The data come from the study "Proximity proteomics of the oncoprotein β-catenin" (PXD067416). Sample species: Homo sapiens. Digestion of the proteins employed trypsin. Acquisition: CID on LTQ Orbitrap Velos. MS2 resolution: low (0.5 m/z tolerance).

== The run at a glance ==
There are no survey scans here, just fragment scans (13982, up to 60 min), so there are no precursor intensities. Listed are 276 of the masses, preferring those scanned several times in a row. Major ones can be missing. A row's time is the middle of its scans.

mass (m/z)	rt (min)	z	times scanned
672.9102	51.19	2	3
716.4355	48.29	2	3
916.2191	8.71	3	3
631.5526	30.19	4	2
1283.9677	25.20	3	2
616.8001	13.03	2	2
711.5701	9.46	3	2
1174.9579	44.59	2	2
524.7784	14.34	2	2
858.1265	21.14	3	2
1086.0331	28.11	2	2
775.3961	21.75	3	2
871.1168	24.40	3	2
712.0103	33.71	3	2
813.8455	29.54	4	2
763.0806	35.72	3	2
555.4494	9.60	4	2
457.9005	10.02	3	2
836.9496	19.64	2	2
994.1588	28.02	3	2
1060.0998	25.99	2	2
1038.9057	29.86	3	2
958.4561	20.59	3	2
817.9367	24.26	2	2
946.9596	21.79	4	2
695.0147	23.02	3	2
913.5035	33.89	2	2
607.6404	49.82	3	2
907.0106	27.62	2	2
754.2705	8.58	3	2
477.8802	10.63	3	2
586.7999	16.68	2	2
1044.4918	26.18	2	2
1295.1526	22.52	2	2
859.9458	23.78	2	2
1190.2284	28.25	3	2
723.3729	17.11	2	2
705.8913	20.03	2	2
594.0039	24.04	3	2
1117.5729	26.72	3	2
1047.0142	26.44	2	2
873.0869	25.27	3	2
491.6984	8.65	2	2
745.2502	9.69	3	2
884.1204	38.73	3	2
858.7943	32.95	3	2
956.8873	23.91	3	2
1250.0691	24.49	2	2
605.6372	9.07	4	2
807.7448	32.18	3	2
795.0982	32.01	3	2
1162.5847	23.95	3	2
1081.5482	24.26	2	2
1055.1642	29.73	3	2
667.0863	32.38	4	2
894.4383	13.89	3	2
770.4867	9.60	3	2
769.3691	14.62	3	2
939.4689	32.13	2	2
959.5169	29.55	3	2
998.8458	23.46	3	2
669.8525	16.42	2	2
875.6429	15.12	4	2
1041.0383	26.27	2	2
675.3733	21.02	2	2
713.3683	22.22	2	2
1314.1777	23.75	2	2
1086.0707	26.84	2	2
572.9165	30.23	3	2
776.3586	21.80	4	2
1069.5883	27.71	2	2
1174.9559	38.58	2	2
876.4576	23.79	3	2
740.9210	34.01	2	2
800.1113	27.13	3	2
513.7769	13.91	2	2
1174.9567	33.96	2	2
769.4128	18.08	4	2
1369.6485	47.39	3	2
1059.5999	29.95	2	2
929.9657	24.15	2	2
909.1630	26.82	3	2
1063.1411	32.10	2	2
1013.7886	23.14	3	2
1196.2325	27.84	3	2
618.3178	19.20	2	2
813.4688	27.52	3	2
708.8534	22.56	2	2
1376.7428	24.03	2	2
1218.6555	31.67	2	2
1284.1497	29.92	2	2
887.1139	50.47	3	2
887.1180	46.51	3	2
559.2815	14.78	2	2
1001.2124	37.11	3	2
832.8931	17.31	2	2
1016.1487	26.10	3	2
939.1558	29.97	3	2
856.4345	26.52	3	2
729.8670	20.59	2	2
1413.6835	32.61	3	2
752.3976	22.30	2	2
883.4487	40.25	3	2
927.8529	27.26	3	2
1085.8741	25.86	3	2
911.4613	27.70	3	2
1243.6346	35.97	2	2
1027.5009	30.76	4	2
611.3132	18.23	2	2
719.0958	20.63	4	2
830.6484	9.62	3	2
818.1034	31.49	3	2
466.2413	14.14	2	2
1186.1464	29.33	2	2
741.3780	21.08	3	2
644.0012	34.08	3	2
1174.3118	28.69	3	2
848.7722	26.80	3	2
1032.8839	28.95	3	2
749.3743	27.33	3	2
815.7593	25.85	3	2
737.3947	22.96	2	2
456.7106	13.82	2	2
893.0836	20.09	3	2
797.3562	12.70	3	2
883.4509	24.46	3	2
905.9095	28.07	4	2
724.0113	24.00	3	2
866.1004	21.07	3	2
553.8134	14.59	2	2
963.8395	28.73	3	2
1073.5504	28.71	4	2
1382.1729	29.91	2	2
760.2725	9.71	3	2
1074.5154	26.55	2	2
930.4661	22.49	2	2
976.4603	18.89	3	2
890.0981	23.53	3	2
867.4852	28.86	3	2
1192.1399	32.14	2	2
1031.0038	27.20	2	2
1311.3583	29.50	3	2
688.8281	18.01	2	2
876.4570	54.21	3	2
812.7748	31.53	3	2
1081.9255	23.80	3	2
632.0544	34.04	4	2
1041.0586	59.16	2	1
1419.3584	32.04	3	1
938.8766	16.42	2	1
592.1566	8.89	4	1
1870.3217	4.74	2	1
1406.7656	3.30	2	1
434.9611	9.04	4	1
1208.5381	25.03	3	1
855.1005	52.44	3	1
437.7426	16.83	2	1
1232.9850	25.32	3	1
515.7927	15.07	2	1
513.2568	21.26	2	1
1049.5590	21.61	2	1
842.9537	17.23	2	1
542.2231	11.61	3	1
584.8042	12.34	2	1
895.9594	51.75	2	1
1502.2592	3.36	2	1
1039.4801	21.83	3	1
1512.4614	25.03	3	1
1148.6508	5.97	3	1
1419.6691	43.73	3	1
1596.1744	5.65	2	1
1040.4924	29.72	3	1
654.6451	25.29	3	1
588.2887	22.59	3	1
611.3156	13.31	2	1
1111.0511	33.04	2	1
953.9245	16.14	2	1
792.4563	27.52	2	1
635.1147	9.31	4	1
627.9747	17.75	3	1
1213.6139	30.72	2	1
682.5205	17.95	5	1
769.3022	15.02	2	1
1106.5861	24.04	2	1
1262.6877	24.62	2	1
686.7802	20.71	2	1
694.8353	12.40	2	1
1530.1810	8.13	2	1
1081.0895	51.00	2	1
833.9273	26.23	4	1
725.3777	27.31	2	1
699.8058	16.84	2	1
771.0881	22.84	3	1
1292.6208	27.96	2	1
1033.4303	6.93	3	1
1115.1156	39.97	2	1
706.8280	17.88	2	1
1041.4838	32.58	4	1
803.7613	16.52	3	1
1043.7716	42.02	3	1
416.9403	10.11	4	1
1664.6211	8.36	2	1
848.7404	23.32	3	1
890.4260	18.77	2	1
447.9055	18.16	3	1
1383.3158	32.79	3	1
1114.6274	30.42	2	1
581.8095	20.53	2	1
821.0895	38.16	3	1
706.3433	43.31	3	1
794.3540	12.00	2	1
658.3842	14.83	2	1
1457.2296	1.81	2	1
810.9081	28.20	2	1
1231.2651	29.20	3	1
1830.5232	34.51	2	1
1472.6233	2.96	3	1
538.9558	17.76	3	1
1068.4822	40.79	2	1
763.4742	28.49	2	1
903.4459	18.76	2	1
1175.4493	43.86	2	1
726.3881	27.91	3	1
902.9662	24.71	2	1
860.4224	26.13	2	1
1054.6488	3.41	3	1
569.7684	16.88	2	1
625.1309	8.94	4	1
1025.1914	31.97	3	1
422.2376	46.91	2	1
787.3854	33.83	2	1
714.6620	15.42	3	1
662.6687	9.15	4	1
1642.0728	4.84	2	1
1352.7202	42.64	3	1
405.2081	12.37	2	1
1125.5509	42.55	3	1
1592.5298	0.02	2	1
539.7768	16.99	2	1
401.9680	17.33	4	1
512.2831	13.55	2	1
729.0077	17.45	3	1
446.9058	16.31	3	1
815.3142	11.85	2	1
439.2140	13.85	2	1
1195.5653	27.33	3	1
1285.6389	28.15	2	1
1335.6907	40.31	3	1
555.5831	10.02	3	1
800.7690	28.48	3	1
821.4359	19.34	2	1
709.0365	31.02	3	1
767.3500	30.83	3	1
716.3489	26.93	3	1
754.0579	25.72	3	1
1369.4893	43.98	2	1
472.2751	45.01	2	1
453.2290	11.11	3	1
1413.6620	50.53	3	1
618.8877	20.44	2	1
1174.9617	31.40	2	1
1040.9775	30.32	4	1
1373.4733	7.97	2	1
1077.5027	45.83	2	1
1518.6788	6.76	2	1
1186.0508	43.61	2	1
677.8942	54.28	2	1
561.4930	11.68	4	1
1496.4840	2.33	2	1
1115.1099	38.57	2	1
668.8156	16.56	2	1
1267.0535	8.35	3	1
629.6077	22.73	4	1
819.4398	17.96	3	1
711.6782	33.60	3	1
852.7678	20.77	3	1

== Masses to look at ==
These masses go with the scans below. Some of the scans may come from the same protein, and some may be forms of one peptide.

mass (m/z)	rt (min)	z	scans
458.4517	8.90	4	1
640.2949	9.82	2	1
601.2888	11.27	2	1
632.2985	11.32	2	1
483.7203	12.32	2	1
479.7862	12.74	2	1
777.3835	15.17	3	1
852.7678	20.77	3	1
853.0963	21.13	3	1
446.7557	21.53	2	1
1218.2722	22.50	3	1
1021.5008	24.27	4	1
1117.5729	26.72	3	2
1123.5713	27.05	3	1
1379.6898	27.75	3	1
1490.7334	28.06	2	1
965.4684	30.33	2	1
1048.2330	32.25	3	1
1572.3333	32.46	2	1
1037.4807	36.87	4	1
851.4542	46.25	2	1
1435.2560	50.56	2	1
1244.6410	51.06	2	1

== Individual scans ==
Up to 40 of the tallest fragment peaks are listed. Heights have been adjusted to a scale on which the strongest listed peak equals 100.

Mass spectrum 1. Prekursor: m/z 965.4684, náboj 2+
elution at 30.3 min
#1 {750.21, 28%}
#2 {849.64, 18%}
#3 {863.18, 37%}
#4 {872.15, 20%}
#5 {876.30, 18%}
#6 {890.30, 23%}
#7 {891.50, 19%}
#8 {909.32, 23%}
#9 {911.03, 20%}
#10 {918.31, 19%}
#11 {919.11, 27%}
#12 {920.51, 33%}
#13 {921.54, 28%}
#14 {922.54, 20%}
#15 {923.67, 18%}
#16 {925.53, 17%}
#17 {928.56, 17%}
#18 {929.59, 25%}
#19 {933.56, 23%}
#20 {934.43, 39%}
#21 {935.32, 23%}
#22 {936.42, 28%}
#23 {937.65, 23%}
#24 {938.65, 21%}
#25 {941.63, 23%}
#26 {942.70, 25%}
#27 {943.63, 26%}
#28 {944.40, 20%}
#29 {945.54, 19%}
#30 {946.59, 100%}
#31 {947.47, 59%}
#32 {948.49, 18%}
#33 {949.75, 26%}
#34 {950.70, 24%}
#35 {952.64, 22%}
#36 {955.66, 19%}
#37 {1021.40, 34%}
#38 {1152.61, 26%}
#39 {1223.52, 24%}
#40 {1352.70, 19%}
Annotated peaks: y6 (750.21) | y7 +I (863.18) | y8 +A (934.43) | y9 +S (1021.40) | y11 +AM (1223.52) | y12 +E (1352.70) | b8 (909.32) | y10 or a11 (1152.61) | y8 isotope (935.32)
Peptide: LFGLFEAMSAIEMMDPK (90%)
Protein: N-alpha-acetyltransferase 35, NatC auxiliary subunit (NAA35, Q5VZE5)

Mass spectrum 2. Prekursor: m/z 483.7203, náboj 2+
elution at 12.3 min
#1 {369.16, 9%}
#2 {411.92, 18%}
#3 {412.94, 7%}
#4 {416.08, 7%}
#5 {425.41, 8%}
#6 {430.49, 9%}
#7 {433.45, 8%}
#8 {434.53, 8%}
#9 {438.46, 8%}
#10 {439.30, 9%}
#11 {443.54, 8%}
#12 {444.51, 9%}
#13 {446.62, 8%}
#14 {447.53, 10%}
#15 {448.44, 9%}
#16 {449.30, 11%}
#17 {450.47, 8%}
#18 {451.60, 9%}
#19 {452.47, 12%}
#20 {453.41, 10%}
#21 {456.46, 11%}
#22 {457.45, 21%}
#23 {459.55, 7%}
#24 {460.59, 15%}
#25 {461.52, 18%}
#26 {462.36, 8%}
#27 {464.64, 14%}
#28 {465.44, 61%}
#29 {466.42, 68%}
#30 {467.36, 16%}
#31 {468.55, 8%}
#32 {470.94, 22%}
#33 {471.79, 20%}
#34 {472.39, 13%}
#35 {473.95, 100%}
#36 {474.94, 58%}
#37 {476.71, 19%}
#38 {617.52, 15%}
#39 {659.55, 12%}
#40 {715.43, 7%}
Annotated peaks: -
Peptide: no peptide assigned

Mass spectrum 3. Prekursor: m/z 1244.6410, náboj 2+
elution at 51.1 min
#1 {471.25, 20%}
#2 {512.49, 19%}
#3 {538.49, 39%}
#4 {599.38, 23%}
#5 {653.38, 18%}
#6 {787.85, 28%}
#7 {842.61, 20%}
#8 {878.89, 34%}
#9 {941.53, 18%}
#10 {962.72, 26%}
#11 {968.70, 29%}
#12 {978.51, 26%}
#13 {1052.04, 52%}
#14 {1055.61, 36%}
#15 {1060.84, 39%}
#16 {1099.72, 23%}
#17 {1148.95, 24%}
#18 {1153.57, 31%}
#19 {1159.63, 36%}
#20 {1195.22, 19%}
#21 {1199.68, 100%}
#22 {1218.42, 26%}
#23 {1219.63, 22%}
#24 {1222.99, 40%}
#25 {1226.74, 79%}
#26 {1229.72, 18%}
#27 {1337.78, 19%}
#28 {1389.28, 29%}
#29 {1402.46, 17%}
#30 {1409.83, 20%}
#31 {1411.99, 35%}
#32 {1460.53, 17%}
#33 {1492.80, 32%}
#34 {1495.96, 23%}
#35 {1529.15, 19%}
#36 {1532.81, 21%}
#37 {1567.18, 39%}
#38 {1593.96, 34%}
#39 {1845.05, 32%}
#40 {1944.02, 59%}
Annotated peaks: -
Peptide: no reliable match

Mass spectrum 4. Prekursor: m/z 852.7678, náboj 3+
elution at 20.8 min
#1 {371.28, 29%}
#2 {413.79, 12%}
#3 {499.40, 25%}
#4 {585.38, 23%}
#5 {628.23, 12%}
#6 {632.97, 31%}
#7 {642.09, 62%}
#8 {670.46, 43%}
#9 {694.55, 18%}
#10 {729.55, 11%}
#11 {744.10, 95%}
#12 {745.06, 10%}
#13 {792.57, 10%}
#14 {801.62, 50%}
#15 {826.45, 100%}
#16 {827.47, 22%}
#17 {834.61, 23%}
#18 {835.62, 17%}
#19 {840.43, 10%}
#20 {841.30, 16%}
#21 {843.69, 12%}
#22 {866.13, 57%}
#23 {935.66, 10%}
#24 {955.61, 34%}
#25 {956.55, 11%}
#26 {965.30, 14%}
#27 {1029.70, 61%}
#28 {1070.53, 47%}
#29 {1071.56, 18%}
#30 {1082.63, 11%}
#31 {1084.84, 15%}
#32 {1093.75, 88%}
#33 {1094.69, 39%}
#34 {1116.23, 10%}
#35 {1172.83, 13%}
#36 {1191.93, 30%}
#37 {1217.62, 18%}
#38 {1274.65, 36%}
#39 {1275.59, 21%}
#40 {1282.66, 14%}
Annotated peaks: y3 +PVR (371.28) | y4 +Q (499.40) | y5 +E (628.23) | y7 +PT (826.45) | y7^2 (413.79) | y8 +E (955.61) | y9 +D (1070.53) | y10 +F (1217.62) | y11 +G (1274.65) | y12^2 +L (694.55) | y22^2 (1172.83) | b10 (935.66) | b11 +F (1082.63) | b12^2 +S (585.38) | b13 +L (1282.66) | b13^2 (642.09) | b14^2 +G (670.46) | b15^2 +F (744.10) | b16^2 +D (801.62) | b17^2 +E (866.13) | b19^2 +PT (965.30) | b20^2 +E (1029.70) | b21^2 +Q (1093.75) | b23^2 +PV (1191.93) | b13-18^2 (632.97) | b16-18^2 (792.57) | y6 or y13-17^2 (729.55) | y7 isotope (827.47) | y8 isotope (956.55) | y9 isotope (1071.56) | y11 isotope (1275.59)
Peptide: VLRPPGGGSNFSLGFDEPTEQPVR (99%)
Protein: Jupiter microtubule associated homolog 1 (JPT1, Q9UK76)

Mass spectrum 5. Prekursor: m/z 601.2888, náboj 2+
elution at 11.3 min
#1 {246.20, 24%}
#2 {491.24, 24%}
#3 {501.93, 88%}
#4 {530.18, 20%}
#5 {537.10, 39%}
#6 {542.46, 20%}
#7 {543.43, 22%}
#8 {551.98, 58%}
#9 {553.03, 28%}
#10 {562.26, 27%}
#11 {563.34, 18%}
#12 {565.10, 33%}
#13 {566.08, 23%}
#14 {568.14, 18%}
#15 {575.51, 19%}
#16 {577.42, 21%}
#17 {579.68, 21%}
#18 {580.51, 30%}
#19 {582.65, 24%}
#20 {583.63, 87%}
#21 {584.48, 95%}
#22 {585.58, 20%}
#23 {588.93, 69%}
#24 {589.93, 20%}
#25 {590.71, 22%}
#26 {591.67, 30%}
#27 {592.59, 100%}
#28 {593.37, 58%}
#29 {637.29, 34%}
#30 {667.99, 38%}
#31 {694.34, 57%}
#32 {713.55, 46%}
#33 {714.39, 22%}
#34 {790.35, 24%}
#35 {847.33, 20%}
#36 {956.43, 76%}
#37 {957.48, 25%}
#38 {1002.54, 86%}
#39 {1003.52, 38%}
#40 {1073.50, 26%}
Annotated peaks: y2 +VK (246.20) | y7 (790.35) | y9 +PD (1002.54) | y9^2 (501.93) | y10 +A (1073.50) | b9 (956.43) | p-18^2 (592.59) | b9 isotope (957.48) | y9 isotope (1003.52)
Peptide: KAPDADDQDVK (99%)
Protein: Zinc finger protein 830 (ZNF830, Q96NB3)

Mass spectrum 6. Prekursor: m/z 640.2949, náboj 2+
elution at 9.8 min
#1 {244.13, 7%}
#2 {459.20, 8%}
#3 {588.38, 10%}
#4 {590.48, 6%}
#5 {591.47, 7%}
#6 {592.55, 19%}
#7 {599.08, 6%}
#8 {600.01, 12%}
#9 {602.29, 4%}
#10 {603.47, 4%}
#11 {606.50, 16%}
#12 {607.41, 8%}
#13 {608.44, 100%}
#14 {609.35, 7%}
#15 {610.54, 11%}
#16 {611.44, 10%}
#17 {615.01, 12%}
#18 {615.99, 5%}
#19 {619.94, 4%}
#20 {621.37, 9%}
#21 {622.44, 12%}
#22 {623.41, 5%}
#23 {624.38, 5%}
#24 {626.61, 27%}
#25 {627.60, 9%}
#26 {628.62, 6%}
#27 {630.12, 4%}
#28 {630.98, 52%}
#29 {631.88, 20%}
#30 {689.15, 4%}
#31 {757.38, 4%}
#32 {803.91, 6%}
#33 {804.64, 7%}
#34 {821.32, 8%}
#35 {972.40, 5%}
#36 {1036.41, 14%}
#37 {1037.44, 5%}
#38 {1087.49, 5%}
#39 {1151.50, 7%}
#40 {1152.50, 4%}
Annotated peaks: y2 +PK (244.13) | y4 +SQ (459.20) | y5 +E (588.38) | y10 (1151.50) | b7 (821.32) | b9 +SQ (1036.41) | p-18^2 (630.98) | b9 isotope (1037.44) | y10 isotope (1152.50)
Peptide: KGEM[+15.9949]ETESQPK (99%)
Protein: PABIR family member 2 (PABIR2, Q7Z309)

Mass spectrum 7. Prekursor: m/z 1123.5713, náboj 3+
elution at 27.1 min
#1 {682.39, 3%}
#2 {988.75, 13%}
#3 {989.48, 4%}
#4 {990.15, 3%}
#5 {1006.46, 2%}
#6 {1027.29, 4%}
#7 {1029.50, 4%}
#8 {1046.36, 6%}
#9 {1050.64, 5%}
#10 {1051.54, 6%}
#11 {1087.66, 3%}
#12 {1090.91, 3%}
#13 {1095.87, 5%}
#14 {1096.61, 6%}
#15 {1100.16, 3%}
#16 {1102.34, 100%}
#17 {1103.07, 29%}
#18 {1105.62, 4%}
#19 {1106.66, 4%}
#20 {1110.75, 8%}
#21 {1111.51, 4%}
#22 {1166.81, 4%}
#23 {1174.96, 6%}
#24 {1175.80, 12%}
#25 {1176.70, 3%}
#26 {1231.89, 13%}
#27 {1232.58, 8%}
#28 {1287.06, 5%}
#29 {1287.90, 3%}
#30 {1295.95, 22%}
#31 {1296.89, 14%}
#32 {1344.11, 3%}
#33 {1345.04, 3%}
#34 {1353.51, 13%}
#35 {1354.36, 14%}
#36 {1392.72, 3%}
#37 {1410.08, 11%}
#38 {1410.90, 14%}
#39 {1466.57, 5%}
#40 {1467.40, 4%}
Annotated peaks: y6 (682.39) | y19^2 (988.75) | y21^2 +ED (1110.75) | y23^2 +LE (1231.89) | y24^2 +K (1295.95) | y25^2 +D (1353.51) | y26^2 +I (1410.08) | b12 (1392.72) | y21-17^2 (1102.34)
Peptide: AFAM[+15.9949]IIDKLEEDISSSMTNSTAASRPPVTLR via the M+1 peak (25%) or AFAM[+15.9949]IIDKLEEDISSSMTN[+0.9840]STAASRPPVTLR (10%) or something unlisted (65%)
Protein: Poly(rC)-binding protein 2 (PCBP2, Q15366), if the peptide is right

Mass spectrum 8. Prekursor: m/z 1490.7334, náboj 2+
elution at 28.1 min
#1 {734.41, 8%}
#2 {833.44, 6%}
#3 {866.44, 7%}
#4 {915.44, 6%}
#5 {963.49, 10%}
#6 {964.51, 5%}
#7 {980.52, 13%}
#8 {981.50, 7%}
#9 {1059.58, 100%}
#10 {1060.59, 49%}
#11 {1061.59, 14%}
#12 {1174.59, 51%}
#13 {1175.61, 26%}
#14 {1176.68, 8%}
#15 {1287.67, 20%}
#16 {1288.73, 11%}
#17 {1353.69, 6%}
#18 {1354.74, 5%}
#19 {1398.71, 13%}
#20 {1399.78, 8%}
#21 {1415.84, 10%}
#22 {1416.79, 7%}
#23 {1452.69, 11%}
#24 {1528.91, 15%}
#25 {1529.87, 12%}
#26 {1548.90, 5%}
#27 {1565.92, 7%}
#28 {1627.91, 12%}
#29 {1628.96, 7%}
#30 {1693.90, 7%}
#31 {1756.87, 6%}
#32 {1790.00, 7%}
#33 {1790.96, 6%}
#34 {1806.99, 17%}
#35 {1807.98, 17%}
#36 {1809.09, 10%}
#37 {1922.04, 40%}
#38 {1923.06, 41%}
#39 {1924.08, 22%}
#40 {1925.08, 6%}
Annotated peaks: y6 (734.41) | y7 +V (833.44) | y9 +PE (1059.58) | y10 +D (1174.59) | y11 +I (1287.67) | y12 +Q (1415.84) | y13 +L (1528.91) | y14 +V (1627.91) | y15 +E (1756.87) | b8 (866.44) | b9 +N (980.52) | b12 +PFE (1353.69) | b13 +V (1452.69) | b14 +L (1565.92) | b15 +Q (1693.90) | b16 +I (1806.99) | b17 +D (1922.04) | y12-17 (1398.71) | b9-17 (963.49) | b14-17 (1548.90) | b16-17 (1790.00) | b9-17 isotope (964.51) | b9 isotope (981.50) | y9 isotope (1060.59) | y10 isotope (1175.61) | y11 isotope (1288.73) | b12 isotope (1354.74) | y12-17 isotope (1399.78) | y12 isotope (1416.79) | y13 isotope (1529.87) | y14 isotope (1628.96) | b16-17 isotope (1790.96) | b16 isotope (1807.98) | b17 isotope (1923.06)
Peptide: PGSSYFNLNPFEVLQIDPEVTDEEIK (90%)
Protein: DnaJ homolog subfamily C member 8 (DNAJC8, O75937)

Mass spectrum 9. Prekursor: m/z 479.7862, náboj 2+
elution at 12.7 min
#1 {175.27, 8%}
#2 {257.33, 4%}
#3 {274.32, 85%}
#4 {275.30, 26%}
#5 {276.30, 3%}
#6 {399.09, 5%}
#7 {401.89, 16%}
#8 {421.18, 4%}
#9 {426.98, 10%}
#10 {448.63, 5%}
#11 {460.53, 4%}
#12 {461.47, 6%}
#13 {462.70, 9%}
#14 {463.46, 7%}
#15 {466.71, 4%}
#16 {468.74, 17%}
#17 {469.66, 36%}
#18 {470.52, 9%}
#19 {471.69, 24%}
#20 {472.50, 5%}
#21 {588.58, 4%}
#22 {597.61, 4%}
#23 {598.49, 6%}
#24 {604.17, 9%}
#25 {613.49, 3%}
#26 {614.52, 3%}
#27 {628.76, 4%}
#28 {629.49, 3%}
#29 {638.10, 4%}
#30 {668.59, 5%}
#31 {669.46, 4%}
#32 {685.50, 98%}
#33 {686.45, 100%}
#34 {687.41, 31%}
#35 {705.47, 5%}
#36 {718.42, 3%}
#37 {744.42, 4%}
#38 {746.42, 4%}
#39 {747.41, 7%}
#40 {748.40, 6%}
Annotated peaks: -
Peptide: none found

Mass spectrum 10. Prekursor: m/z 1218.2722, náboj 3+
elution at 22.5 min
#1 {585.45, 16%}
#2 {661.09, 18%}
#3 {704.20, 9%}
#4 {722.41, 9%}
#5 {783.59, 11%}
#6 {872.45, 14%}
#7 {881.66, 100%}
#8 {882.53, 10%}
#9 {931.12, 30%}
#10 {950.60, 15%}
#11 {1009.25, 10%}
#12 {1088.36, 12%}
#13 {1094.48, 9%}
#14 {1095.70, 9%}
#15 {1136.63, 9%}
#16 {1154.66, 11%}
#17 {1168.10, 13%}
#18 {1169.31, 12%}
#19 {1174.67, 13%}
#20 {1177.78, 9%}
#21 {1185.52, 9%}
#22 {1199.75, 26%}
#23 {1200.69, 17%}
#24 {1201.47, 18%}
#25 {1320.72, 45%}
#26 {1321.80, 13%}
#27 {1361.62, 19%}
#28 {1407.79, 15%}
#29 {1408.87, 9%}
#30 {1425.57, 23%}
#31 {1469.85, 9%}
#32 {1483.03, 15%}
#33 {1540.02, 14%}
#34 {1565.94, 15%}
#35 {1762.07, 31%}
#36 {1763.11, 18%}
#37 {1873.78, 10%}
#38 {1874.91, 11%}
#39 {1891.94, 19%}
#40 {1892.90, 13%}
Annotated peaks: y5 (585.45) | y6 +H (722.41) | y8 +EV (950.60) | y10 +SV (1136.63) | y12 +PS (1320.72) | y12^2 (661.09) | y13 +S (1407.79) | y15 +SA (1565.94) | y15^2 (783.59) | y17 +PV (1762.07) | y17^2 (881.66) | y18^2 +V (931.12) | y20^2 +GV (1009.25) | y22^2 +GL (1094.48) | y23^2 +F (1168.10) | y27^2 (1361.62) | y29^2 +GA (1425.57) | y30^2 +N[+0.9840] (1483.03) | y31^2 +N (1540.02) | b20 (1891.94) | b23^2 +PVS (1088.36) | y12 isotope (1321.80) | y13 isotope (1408.87) | b20 isotope (1892.90)
Peptide: GAGFNQNN[+0.9840]GAGSENFGLGVVPVSASPSSVEVHPVLEK (60%) or GAGFNQNNGAGSEN[+0.9840]FGLGVVPVSASPSSVEVHPVLEK (15%) or something unlisted (25%)
Protein: YTH domain-containing family protein 3 (YTHDF3, Q7Z739), if the peptide is right

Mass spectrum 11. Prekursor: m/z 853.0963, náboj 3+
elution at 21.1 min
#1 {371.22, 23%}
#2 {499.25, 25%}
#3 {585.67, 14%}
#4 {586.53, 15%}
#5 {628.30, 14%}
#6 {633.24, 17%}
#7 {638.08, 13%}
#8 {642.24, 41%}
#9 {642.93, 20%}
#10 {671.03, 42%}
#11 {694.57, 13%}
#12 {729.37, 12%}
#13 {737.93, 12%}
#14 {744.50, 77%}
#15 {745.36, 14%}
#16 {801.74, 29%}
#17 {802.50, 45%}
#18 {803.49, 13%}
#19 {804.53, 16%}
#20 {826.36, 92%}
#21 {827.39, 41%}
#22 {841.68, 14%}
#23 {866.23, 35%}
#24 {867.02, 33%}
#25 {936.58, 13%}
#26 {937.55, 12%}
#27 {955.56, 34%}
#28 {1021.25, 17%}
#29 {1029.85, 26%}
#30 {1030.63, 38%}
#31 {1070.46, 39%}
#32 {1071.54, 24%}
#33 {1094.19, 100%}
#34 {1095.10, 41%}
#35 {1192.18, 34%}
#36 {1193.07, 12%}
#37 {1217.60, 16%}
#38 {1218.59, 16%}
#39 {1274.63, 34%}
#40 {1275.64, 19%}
Against scan 4, this peptide measures about 0.99 Da heavier. The peaks in common include that scan's y4, y5, y7, y8, y9, y10, y11 and y12^2.
Annotated peaks: y3 +PVR (371.22) | y4 +Q (499.25) | y5 +E (628.30) | y6 +T (729.37) | y7 +P (826.36) | y8 +E (955.56) | y9 +D (1070.46) | y10 +F (1217.60) | y11 +G (1274.63) | y11^2 (638.08) | y12^2 +L (694.57) | y13^2 +S (737.93) | b10 (936.58) | b12^2 +FS (585.67) | b13^2 +L (642.24) | b14^2 +G (671.03) | b15^2 +F (744.50) | b16^2 +D (801.74) | b17^2 +E (866.23) | b20^2 +PTE (1029.85) | b21^2 +Q (1094.19) | b23^2 +PV (1192.18) | b13-18^2 (633.24) | y7 isotope (827.39) | y9 isotope (1071.54) | y10 isotope (1218.59) | y11 isotope (1275.64)
Peptide: VLRPPGGGSN[+0.9840]FSLGFDEPTEQPVR (85%) or something unlisted (15%)
Protein: Jupiter microtubule associated homolog 1 (JPT1, Q9UK76)

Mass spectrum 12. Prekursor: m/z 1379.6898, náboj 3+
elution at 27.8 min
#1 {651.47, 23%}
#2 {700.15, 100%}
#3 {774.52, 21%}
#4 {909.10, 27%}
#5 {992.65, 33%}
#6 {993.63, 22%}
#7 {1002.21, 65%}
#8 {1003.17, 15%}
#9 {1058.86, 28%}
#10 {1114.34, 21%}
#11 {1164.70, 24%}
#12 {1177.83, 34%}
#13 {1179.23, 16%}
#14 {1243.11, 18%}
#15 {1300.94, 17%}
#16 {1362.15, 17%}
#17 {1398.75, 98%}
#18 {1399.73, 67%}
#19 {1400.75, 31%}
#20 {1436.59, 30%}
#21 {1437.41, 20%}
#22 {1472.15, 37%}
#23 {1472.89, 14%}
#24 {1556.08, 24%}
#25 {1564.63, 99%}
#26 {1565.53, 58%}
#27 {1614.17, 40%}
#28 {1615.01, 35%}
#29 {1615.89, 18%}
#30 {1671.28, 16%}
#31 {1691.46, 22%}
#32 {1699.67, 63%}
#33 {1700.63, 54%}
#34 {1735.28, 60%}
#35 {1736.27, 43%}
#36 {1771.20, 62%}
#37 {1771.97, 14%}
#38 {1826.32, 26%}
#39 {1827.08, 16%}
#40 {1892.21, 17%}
Annotated peaks: y7 (774.52) | y10 +FQD (1164.70) | y12 +PH (1398.75) | y12^2 (700.15) | y16^2 (909.10) | y18^2 +GE (1002.21) | y19^2 +I (1058.86) | y26^2 (1436.59) | y27^2 +A (1472.15) | y29^2 +GQ (1564.63) | y30^2 +V (1614.17) | y31^2 +N (1671.28) | y32^2 +G (1699.67) | y33^2 +A (1735.28) | y34^2 +A (1771.20) | y29-18^2 (1556.08) | b10-17 (992.65) | b6-17 or y11^2 (651.47) | y35-18^2 or y35-17^2 (1826.32) | b10-17 isotope (993.63) | y12 isotope (1399.73)
Peptide: QNLLQAAGNVGQASGELLQQ[+0.9840]IGESDTDPHFQDALMQLAK (20%) or QNLLQAAGNVGQASGELLQ[+0.9840]QIGESDTDPHFQDALMQLAK (20%) or QNLLQAAGNVGQASGELLQQIGESDTDPHFQ[+0.9840]DALMQLAK (15%) or QNLLQAAGNVGQ[+0.9840]ASGELLQQIGESDTDPHFQDALMQLAK (10%) or something unlisted (35%)
Protein: Talin-1 (TLN1, Q9Y490), if the peptide is right

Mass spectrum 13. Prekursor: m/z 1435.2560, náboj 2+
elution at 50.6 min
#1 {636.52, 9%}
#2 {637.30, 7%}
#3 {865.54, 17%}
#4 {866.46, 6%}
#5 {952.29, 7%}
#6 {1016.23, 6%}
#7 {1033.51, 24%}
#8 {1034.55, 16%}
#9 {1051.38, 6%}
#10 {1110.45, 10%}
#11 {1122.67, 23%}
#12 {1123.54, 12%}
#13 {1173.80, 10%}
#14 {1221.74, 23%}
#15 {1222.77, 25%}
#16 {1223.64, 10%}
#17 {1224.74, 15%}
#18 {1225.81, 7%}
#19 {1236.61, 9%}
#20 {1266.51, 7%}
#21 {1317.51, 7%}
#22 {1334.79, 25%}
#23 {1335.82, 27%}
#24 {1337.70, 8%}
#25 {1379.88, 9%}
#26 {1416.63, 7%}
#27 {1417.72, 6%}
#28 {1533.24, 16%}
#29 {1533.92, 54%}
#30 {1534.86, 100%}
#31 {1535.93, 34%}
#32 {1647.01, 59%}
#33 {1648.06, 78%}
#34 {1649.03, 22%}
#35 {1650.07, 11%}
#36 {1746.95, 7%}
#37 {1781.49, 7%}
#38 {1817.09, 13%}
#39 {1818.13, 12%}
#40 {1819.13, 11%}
Annotated peaks: y14 (1534.86) | y15 +I (1648.06) | y16 +V (1746.95) | y20^2 (1051.38) | b13 (1222.77) | b14 +I (1335.82) | b13 isotope (1223.64) | y14 isotope (1535.93) | y15 isotope (1649.03)
Peptide: LSTGIALIGEPAVIFLDEPSTGMDPVAR (60%) or something unlisted (40%)
Protein: Phospholipid-transporting ATPase ABCA3 (ABCA3, Q99758), if the peptide is right

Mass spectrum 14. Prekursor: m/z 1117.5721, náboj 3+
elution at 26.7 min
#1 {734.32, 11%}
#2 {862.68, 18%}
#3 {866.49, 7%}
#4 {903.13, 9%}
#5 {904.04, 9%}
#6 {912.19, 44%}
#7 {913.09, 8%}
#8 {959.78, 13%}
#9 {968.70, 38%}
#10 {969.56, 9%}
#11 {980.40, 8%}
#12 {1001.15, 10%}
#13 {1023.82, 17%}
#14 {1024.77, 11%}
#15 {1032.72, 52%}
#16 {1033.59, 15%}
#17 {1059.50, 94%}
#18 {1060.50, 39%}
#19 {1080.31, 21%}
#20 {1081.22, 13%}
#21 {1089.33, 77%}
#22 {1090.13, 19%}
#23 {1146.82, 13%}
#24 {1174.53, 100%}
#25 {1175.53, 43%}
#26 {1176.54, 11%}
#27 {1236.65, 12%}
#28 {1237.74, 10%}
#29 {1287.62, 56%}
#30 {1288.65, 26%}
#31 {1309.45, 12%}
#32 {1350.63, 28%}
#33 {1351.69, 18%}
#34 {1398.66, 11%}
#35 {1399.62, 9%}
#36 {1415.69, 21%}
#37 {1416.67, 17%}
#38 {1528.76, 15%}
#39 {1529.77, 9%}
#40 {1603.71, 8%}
Compared with scan 8, the neutral mass is about 370.24 Da heavier. Recurring here: scan 8's y6, y9, y10, y11, y12 and y13. Shifted by that mass: scan 8's b8 to 1236.65 (b11 here), b9 to 1350.63 (b12 here).
Annotated peaks: y6 (734.32) | y9 +PEV (1059.50) | y10 +D (1174.53) | y11 +I (1287.62) | y12 +Q (1415.69) | y13 +L (1528.76) | y17^2 (1001.15) | b11 (1236.65) | b12 +N (1350.63) | b15^2 +PFE (862.68) | b16^2 +V (912.19) | b17^2 +L (968.70) | b18^2 +Q (1032.72) | b19^2 +I (1089.33) | b20^2 +D (1146.82) | b23^2 +PEV (1309.45) | y12-17 (1398.66) | b16-18^2 (903.13) | y9 isotope (1060.50) | y10 isotope (1175.53) | b11 isotope (1237.74) | y11 isotope (1288.65) | b12 isotope (1351.69) | y12-17 isotope (1399.62) | y12 isotope (1416.67) | y13 isotope (1529.77)
Peptide: LTRPGSSYFNLNPFEVLQIDPEVTDEEIK (90%)
Protein: DnaJ homolog subfamily C member 8 (DNAJC8, O75937)

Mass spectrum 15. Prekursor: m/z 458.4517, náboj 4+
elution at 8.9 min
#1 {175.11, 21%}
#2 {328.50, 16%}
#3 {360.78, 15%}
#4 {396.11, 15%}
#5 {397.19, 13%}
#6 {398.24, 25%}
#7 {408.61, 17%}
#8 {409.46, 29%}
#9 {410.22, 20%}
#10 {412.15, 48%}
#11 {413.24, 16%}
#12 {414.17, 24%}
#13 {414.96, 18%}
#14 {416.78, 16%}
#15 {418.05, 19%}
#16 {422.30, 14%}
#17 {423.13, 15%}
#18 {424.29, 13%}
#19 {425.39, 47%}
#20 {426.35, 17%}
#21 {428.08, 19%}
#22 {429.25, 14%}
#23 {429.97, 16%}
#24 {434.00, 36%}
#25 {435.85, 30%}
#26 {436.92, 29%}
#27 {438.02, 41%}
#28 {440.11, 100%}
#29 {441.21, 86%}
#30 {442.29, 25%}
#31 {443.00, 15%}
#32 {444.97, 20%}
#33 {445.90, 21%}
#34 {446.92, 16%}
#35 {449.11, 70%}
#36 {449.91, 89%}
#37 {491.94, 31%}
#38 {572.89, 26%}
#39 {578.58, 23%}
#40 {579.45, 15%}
Annotated peaks: y12^2 (491.94) | b11^2 (425.39)
Peptide: PGGGHGSGGGQGPGDGHGSGGGK (25%) or something unlisted (75%)
Protein: Insulin receptor substrate 4 (IRS4, O14654), if the peptide is right

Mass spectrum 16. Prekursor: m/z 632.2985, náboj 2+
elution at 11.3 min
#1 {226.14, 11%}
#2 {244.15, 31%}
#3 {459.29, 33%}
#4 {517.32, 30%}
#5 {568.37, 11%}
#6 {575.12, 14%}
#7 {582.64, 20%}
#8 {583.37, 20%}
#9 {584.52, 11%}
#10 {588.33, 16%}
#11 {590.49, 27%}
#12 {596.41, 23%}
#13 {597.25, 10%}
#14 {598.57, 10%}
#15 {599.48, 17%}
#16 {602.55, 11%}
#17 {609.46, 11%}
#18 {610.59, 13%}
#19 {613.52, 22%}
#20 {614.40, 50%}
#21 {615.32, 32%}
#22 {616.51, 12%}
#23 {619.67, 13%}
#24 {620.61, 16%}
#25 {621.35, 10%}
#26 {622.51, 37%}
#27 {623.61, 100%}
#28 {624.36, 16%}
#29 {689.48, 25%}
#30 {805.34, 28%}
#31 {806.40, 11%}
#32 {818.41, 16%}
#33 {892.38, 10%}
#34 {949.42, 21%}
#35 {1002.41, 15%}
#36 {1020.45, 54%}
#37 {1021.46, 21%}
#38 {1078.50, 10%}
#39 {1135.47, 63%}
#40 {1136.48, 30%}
Compared with scan 6, this peptide measures about 15.99 Da lighter. Shared peaks include that scan's y2, y4 and y5. Moved by the same mass: that scan's b7 to 805.34, b9 to 1020.45, y10 to 1135.47.
Annotated peaks: y2 +PK (244.15) | y4 +SQ (459.29) | y5 +E (588.33) | y6 +T (689.48) | y7 +E (818.41) | y8 +M (949.42) | y9 +E (1078.50) | y10 +G (1135.47) | y10^2 (568.37) | b5 (575.12) | b7 +TE (805.34) | b8 +S (892.38) | b9 +Q (1020.45) | y2-18 (226.14) | b9-18 (1002.41) | p-18^2 (623.61) | b7 isotope (806.40) | b9 isotope (1021.46) | y10 isotope (1136.48)
Peptide: KGEMETESQPK (99%)
Protein: PABIR family member 2 (PABIR2, Q7Z309)

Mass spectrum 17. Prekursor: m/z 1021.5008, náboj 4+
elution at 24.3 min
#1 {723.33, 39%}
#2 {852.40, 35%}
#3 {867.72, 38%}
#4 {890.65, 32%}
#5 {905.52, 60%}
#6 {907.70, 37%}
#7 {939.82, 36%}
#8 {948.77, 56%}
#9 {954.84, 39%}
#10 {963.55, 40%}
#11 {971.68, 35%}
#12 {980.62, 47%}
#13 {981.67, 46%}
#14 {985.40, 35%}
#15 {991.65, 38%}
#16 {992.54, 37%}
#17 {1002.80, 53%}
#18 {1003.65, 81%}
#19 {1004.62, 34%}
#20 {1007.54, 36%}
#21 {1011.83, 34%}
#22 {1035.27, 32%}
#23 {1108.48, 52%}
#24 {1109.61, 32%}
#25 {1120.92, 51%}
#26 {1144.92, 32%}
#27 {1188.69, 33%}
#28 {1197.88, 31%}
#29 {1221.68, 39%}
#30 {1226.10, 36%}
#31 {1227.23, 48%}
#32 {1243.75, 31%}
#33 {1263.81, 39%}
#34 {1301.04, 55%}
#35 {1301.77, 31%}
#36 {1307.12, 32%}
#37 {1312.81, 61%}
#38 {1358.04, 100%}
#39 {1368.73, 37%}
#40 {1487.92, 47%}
Annotated peaks: y6 (723.33) | y7 +E (852.40) | y9 +QQ (1108.48) | y10 +I (1221.68) | y11 +F (1368.73) | b23^2 (1243.75) | b24^2 +D (1301.04) | b25^2 +I (1358.04) | b27^2 +FI (1487.92) | y8 or b10 (980.62) | y18^2 or b30^3 (1120.92) | y9 isotope (1109.61)
Peptide: VDTGKEPPVGTTTSTQNKPMTWEDIFIQQENDSIFK via the M+1 peak (85%) or something unlisted (15%)
Protein: Transcriptional regulator Kaiso (ZBTB33, Q86T24)

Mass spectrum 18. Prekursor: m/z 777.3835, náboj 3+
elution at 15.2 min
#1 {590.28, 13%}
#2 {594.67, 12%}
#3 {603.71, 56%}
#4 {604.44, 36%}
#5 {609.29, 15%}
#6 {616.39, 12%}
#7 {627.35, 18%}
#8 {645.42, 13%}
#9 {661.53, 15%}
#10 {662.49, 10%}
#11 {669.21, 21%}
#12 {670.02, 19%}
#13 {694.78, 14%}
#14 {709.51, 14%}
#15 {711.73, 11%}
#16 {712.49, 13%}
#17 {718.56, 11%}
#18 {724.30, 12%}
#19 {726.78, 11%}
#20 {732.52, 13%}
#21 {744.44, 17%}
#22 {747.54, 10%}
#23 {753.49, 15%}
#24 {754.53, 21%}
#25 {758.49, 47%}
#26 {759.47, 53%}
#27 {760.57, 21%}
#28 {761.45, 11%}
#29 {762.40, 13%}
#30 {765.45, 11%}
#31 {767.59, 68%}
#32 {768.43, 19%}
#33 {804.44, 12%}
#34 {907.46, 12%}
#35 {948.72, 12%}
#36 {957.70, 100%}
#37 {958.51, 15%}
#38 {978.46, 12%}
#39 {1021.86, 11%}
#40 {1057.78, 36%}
Annotated peaks: y5 (604.44) | y8 +DTS (907.46) | y9 +A (978.46) | y18^2 (957.70) | y20^2 +AE (1057.78) | b6-17 (609.29)
Peptide: SQAEPLSGNKEPLADTSSNQQK via the M+1 peak (80%) or something unlisted (20%)
Protein: YLP motif-containing protein 1 (YLPM1, P49750), if the peptide is right

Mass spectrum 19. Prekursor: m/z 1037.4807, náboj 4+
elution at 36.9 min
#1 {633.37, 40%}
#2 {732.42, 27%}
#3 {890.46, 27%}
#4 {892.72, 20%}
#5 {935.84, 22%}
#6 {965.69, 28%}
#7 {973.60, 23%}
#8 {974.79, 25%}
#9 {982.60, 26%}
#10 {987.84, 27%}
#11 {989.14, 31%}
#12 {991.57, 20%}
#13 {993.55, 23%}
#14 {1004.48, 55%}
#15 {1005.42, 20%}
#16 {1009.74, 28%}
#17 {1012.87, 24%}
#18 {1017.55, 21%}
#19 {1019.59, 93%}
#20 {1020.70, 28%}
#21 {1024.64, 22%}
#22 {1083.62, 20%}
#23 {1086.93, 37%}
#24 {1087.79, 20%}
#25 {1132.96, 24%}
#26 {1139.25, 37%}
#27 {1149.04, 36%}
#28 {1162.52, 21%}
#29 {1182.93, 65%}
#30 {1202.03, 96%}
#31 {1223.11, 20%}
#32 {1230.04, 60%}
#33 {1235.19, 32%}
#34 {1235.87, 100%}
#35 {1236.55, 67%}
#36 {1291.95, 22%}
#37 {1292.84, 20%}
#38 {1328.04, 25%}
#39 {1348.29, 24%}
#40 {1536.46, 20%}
Annotated peaks: -
Peptide: none found

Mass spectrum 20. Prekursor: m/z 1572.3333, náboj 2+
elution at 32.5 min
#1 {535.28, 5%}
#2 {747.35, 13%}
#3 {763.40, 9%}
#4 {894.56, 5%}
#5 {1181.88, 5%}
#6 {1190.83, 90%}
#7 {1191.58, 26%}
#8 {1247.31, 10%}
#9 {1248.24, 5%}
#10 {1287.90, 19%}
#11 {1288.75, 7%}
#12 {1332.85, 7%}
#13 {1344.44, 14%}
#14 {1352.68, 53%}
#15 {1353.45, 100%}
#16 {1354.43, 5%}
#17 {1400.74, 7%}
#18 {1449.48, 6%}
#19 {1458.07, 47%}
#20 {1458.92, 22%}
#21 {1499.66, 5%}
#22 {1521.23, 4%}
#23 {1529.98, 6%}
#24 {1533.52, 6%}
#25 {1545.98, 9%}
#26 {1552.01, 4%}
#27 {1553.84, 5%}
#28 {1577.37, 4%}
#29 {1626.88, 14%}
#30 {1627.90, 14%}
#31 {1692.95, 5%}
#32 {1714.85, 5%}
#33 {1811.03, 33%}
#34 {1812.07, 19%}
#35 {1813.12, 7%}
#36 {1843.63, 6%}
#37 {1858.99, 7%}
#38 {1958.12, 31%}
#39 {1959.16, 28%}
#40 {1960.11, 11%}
Annotated peaks: y11 (1287.90) | y12 +L (1400.74) | y13 +E (1529.98) | y14 +P (1626.88) | y16 +PS (1811.03) | y17 +F (1958.12) | y22^2 (1247.31) | y24^2 +PN (1352.68) | y26^2 +PI (1458.07) | b7 (763.40) | b12 (1332.85) | y21-18^2 (1181.88) | y10 or y21^2 (1190.83) | y11 isotope (1288.75) | y14 isotope (1627.90) | y16 isotope (1812.07) | y17 isotope (1959.16)
Peptide: DIPIPNLPPLDFPSPELPLMELSEDILK via the M+1 peak (85%) or something unlisted (15%)
Protein: Nuclear receptor-binding factor 2 (NRBF2, Q96F24)

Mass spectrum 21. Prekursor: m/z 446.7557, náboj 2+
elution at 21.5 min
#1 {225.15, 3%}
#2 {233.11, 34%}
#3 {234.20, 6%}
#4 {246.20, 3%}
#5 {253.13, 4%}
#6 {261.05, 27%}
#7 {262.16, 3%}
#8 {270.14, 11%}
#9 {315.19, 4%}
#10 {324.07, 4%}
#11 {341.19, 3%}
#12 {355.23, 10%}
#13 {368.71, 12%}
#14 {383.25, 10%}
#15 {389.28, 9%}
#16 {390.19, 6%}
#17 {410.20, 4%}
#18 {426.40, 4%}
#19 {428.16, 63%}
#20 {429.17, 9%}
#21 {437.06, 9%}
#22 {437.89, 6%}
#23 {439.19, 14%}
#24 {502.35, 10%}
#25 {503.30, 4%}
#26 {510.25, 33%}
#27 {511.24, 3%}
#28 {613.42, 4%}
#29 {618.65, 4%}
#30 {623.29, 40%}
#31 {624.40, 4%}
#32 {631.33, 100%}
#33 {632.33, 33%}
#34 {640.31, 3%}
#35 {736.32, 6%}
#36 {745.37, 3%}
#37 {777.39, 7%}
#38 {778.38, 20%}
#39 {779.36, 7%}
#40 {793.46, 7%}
Annotated peaks: y2 +HP (253.13) | y3 +W (439.19) | y4 +A (510.25) | y5 +I (623.29) | y6 +I (736.32) | y6^2 (368.71) | y7 +G (793.46) | b3 +VGI (270.14) | b4 +I (383.25) | b6 +AW (640.31) | b7 +H (777.39) | b7^2 (389.28) | a4 (355.23) | y4 isotope (511.24) | y5 isotope (624.40)
Peptide: VGIIAWHP (99%)
Protein: Coronin-1B (CORO1B, Q9BR76)

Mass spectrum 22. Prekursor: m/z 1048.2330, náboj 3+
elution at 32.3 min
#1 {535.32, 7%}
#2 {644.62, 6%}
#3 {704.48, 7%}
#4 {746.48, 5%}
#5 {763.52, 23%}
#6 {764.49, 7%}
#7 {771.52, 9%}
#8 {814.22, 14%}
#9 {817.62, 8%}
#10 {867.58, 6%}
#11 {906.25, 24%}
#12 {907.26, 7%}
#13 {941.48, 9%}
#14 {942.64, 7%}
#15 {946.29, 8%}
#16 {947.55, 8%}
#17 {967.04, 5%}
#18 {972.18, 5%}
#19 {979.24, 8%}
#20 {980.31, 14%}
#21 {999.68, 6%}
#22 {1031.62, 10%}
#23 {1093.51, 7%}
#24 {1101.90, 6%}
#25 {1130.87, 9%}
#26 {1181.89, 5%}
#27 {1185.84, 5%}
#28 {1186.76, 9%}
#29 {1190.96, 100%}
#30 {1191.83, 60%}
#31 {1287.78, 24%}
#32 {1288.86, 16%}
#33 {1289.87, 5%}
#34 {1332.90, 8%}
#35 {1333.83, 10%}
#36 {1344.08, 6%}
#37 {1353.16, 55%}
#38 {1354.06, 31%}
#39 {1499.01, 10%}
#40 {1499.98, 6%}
Annotated peaks: y6 (704.48) | y7 +L (817.62) | y11 (1287.78) | y11^2 (644.62) | y14^2 +PEL (814.22) | y16^2 +PS (906.25) | y24^2 (1353.16) | b7 (763.52) | b11 (1185.84) | b12 +F (1332.90) | b27^2 (1499.01) | y21-18^2 (1181.89) | b7-17 (746.48) | y21^2 or y10 (1190.96) | b7 isotope (764.49) | y11 isotope (1288.86)
Peptide: DIPIPNLPPLDFPSPELPLMELSEDILK (90%)
Protein: Nuclear receptor-binding factor 2 (NRBF2, Q96F24)

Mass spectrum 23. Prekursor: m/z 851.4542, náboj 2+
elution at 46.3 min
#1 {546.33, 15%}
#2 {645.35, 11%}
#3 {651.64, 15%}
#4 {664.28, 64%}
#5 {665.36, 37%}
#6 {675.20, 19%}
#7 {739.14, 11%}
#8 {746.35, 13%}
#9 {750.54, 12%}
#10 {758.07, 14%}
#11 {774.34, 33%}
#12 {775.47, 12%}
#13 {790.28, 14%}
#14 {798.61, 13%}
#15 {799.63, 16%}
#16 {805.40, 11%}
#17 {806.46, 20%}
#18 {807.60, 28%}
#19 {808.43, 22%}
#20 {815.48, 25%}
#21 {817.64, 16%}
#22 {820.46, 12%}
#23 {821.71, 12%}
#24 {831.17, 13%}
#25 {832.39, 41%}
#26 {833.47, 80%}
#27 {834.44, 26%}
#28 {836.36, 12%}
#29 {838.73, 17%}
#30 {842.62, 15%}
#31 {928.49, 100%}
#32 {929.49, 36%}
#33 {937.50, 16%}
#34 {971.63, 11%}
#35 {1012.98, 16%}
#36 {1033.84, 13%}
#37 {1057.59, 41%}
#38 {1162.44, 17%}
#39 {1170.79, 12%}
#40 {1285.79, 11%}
Annotated peaks: -
Peptide: no peptide assigned

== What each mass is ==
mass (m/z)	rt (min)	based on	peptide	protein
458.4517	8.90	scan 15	PGGGHGSGGGQGPGDGHGSGGGK (only a guess)	IRS4, if the peptide is right
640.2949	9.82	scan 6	KGEM[+15.9949]ETESQPK	PABIR2
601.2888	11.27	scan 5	KAPDADDQDVK	ZNF830
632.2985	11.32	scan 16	KGEMETESQPK	PABIR2
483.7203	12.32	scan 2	unlabelled	-
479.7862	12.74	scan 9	unlabelled	-
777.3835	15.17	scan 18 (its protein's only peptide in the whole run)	SQAEPLSGNKEPLADTSSNQQK via the M+1 peak (uncertain)	YLPM1, if the peptide is right (rests on one peptide)
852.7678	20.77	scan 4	VLRPPGGGSNFSLGFDEPTEQPVR	JPT1
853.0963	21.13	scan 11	VLRPPGGGSN[+0.9840]FSLGFDEPTEQPVR	JPT1
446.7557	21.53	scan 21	VGIIAWHP	CORO1B
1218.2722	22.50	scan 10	GAGFNQNN[+0.9840]GAGSENFGLGVVPVSASPSSVEVHPVLEK (uncertain)	YTHDF3, if the peptide is right
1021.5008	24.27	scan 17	VDTGKEPPVGTTTSTQNKPMTWEDIFIQQENDSIFK via the M+1 peak	ZBTB33
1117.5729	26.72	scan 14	LTRPGSSYFNLNPFEVLQIDPEVTDEEIK	DNAJC8
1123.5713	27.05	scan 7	AFAM[+15.9949]IIDKLEEDISSSMTNSTAASRPPVTLR via the M+1 peak (only a guess)	PCBP2, if the peptide is right
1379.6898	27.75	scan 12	QNLLQAAGNVGQASGELLQQ[+0.9840]IGESDTDPHFQDALMQLAK (only a guess)	TLN1, if the peptide is right
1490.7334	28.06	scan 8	PGSSYFNLNPFEVLQIDPEVTDEEIK	DNAJC8
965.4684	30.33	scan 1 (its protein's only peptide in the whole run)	LFGLFEAMSAIEMMDPK	NAA35 (rests on one peptide)
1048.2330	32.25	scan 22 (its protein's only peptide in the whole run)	DIPIPNLPPLDFPSPELPLMELSEDILK	NRBF2 (rests on one peptide)
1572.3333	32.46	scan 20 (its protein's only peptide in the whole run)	DIPIPNLPPLDFPSPELPLMELSEDILK via the M+1 peak	NRBF2 (rests on one peptide)
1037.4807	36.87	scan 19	unlabelled	-
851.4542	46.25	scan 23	unlabelled	-
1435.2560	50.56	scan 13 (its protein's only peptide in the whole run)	LSTGIALIGEPAVIFLDEPSTGMDPVAR (uncertain)	ABCA3, if the peptide is right (rests on one peptide)
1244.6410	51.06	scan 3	unlabelled	-

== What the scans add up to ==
- Scans 8 and 14: 2 peptides of DnaJ homolog subfamily C member 8 (DNAJC8, O75937). These scans cover residues 46-74 of its 253 residues.